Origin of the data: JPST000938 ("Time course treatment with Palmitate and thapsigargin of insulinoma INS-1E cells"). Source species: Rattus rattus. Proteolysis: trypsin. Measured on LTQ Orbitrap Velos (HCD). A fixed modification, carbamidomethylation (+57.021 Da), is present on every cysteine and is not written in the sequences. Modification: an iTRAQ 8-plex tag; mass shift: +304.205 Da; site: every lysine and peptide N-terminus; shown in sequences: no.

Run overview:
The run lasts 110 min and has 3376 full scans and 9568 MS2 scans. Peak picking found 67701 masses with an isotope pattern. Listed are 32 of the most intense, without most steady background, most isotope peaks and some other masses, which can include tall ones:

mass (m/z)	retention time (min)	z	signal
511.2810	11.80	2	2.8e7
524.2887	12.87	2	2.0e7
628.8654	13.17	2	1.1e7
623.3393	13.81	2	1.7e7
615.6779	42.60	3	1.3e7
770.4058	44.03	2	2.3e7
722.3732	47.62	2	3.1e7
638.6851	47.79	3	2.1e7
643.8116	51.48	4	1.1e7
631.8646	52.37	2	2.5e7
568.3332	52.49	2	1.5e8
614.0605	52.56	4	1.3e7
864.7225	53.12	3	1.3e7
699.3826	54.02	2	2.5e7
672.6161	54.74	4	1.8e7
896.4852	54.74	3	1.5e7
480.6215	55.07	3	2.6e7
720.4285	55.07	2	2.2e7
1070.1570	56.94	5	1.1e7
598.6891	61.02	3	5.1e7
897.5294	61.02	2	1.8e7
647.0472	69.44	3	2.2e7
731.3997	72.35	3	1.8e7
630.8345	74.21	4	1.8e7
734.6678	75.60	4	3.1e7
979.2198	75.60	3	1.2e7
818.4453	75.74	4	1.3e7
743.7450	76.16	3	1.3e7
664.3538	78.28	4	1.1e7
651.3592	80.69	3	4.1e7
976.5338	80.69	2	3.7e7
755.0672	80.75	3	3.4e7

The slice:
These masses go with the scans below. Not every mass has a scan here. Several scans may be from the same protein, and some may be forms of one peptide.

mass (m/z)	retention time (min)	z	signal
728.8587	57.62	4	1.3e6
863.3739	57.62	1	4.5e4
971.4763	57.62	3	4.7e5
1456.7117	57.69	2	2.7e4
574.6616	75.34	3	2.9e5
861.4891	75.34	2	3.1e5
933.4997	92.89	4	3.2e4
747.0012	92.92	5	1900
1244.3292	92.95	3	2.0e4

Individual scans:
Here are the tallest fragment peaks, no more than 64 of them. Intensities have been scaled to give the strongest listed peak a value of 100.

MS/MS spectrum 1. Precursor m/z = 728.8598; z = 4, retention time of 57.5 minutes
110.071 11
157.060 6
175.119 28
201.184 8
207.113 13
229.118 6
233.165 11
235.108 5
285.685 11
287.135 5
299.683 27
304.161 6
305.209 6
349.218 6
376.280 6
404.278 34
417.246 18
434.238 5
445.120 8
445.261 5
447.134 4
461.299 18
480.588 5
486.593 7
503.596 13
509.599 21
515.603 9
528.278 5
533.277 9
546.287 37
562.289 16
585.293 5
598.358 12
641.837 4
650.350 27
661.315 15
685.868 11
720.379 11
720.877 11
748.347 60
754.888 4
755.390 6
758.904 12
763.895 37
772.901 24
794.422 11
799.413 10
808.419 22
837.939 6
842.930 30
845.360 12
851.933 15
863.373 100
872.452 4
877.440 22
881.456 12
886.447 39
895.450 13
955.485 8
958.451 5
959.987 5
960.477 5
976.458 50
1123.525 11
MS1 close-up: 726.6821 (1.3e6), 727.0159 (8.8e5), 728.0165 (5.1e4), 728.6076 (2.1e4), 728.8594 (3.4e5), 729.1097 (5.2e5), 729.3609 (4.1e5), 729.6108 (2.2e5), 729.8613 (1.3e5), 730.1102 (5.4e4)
Assignments:
y1: 175.12
y2: 304.16
y3: 417.25
y4: 546.29
y5: 661.32
y6: 748.35
y7: 863.37
y8: 976.46
y9: 1123.53
b1: 404.28
b2: 461.30
b3: 598.36
b3²⁺: 299.68
b4²⁺: 349.22
b9²⁺: 650.35
b10²⁺: 685.87
b11³⁺: 486.59
b12²⁺: 772.90
b12³⁺: 515.60
b13²⁺: 808.42
b14²⁺: 851.93
b15²⁺: 895.45
y2-NH3: 287.14
y4-H2O: 528.28
y7-H2O: 845.36
y8-H2O: 958.45
b9-NH3²⁺: 641.84
b11-H2O²⁺: 720.38
b11-NH3²⁺: 720.88
b12-H2O²⁺: 763.90
b13-H2O²⁺: 799.41
b14-H2O²⁺: 842.93
b15-H2O²⁺: 886.45
b16-H2O²⁺: 959.99
b16-NH3²⁺: 960.48
internal SF-CO: 207.11
internal LD: 229.12
internal SF: 235.11
internal DSDE: 447.13
immonium H: 110.07
cleaved tag: 305.21
Ranked matches: {"VGHVTERTDASSASSFLDSDELER": "99%"}

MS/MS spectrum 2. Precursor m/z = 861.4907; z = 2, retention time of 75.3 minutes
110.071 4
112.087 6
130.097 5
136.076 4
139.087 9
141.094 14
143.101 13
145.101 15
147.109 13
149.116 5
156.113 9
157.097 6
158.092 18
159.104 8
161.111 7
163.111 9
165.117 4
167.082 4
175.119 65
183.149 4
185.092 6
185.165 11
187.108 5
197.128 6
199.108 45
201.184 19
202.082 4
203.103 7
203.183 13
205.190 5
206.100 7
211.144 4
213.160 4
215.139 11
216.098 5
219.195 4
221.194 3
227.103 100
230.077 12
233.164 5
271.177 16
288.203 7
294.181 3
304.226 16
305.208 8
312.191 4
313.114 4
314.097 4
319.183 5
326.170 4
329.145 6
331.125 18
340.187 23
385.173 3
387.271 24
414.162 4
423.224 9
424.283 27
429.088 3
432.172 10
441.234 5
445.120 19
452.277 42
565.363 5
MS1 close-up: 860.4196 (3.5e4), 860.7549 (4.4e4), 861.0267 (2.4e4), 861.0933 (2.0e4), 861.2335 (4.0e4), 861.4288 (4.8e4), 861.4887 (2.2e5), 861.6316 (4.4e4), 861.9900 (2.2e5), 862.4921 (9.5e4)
Assignments:
y1: 175.12
y2: 288.20
y3: 387.27
b1: 452.28
b2: 565.36
y1-NH3: 158.09
y2-NH3: 271.18
a1: 424.28
internal TND-H2O: 313.11
internal NDV: 329.15
internal TND: 331.13
internal IPE: 340.19
internal TTND: 432.17
internal PEIT: 441.23
immonium R-NH3: 112.09
cleaved tag: 305.21
Ranked matches: {"FIPEITTNDVLR": "90%"}

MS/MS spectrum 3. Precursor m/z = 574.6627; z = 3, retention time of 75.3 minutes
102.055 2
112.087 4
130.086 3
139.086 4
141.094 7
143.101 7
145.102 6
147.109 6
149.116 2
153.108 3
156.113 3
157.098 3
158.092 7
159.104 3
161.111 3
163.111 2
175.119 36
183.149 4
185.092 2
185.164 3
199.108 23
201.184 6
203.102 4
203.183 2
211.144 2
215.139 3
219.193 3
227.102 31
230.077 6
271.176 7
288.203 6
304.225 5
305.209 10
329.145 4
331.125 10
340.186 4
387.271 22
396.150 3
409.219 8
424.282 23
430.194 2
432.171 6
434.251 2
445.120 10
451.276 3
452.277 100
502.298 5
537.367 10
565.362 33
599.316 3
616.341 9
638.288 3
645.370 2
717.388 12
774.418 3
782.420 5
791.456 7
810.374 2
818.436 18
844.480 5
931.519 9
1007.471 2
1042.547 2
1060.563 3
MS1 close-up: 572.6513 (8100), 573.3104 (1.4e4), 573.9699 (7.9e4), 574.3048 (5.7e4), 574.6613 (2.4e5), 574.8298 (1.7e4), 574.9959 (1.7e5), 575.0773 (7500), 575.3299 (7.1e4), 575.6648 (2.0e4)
Same neutral mass as scan 2, in a different charge state and at about the same time. The peaks in common include scan 2's b1, b2, y1, y2 and y3.
Assignments:
y1: 175.12
y2: 288.20
y3: 387.27
y4: 502.30
y5: 616.34
y6: 717.39
y7: 818.44
y8: 931.52
y9: 1060.56
b1: 452.28
b2: 565.36
b4: 791.46
y1-NH3: 158.09
y2-NH3: 271.18
y5-NH3: 599.32
y9-H2O: 1042.55
a1: 424.28
a2: 537.37
internal IP-CO: 183.15
internal TT-H2O: 185.09
internal PE-CO: 199.11
internal TT: 203.10
internal IP: 211.14
internal IT: 215.14
internal PE: 227.10
internal ND: 230.08
internal NDV: 329.15
internal TND: 331.13
internal IPE: 340.19
internal TNDV: 430.19
internal TTND: 432.17
immonium E: 102.06
immonium R-NH3: 112.09
cleaved tag: 305.21
Ranked matches: {"FIPEITTNDVLR": "99%"}

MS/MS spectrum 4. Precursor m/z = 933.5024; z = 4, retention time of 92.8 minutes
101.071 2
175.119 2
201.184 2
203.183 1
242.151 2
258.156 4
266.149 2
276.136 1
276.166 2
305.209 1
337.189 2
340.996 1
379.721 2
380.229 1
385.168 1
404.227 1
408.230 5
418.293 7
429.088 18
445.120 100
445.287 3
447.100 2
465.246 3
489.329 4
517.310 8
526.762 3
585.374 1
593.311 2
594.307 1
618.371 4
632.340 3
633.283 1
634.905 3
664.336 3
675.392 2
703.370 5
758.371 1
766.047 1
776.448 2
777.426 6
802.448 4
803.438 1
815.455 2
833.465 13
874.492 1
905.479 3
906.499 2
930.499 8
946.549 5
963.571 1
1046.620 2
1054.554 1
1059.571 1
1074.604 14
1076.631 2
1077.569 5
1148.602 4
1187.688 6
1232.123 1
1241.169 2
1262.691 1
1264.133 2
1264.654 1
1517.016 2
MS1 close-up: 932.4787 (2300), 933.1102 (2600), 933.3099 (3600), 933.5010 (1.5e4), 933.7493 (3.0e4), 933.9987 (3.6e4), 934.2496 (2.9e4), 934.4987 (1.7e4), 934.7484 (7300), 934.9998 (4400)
Assignments:
y1: 175.12
y2: 276.17
y3: 404.23
y4: 517.31
y5: 632.34
y6: 703.37
y7: 802.45
y9: 930.50
y10: 1077.57
y11: 1148.60
b1: 418.29
b2: 489.33
b3: 618.37
b4: 675.39
b5: 776.45
b6: 833.47
b7: 946.55
b8: 1074.60
b9: 1187.69
y2-H2O: 258.16
y10-H2O: 1059.57
y25-NH3²⁺: 1264.13
b6-H2O: 815.46
a8: 1046.62
internal AVA: 242.15
internal PPA: 266.15
internal AFG: 276.14
internal PPAA: 337.19
internal PPAAQ: 465.25
internal PPAAQQ: 593.31
immonium Q: 101.07
cleaved tag: 305.21
internal PPAAQQ isotope: 594.31
y7 isotope: 803.44
y25-NH3²⁺ isotope: 1264.65
Ranked matches: {"LAEGTGLQIPPAAQQALQM(+15.99)SGSLAFGAVADLQTR": "90%"}

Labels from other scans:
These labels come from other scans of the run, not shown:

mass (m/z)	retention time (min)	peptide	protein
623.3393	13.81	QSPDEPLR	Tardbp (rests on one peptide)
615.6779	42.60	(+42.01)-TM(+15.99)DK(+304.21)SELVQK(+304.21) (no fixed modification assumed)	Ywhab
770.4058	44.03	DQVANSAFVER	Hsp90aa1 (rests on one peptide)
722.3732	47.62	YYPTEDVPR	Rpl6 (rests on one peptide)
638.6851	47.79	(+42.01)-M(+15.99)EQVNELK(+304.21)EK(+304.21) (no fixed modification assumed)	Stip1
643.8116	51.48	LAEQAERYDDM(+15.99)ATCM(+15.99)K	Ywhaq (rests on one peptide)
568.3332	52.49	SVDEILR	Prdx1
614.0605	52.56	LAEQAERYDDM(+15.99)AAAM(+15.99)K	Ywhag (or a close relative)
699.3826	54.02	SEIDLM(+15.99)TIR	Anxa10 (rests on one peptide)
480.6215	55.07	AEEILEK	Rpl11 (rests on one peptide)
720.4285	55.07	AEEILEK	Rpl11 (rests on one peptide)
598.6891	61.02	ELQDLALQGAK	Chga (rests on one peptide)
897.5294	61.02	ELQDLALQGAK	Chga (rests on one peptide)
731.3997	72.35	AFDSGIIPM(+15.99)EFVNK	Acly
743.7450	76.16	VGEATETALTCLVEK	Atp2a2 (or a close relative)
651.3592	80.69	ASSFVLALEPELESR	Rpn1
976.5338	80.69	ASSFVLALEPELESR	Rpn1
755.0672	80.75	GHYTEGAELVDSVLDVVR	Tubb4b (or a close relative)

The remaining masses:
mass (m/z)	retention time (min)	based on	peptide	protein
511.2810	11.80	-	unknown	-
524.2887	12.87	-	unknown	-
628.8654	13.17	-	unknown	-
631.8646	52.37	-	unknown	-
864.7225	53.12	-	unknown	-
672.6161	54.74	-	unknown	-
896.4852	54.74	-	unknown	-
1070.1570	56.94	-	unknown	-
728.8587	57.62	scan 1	VGHVTERTDASSASSFLDSDELER	Rbm39
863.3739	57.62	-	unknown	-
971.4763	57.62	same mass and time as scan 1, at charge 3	VGHVTERTDASSASSFLDSDELER	Rbm39
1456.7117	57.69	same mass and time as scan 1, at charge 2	VGHVTERTDASSASSFLDSDELER	Rbm39
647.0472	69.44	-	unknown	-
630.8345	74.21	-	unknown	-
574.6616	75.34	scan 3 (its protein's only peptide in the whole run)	FIPEITTNDVLR	L2hgdh (rests on one peptide)
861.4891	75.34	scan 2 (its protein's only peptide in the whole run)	FIPEITTNDVLR	L2hgdh (rests on one peptide)
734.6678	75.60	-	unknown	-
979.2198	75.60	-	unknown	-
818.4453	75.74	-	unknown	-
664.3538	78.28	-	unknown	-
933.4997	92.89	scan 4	LAEGTGLQIPPAAQQALQM(+15.99)SGSLAFGAVADLQTR	Rbm39
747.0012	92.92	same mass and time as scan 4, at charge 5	LAEGTGLQIPPAAQQALQM(+15.99)SGSLAFGAVADLQTR	Rbm39
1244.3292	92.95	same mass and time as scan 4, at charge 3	LAEGTGLQIPPAAQQALQM(+15.99)SGSLAFGAVADLQTR	Rbm39

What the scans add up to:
- Scans 1 and 4: 2 peptides of RNA-binding protein 39 (Rbm39, Q5BJP4, Rattus norvegicus). These scans cover residues 323-346 and 363-396 of its 524 residues.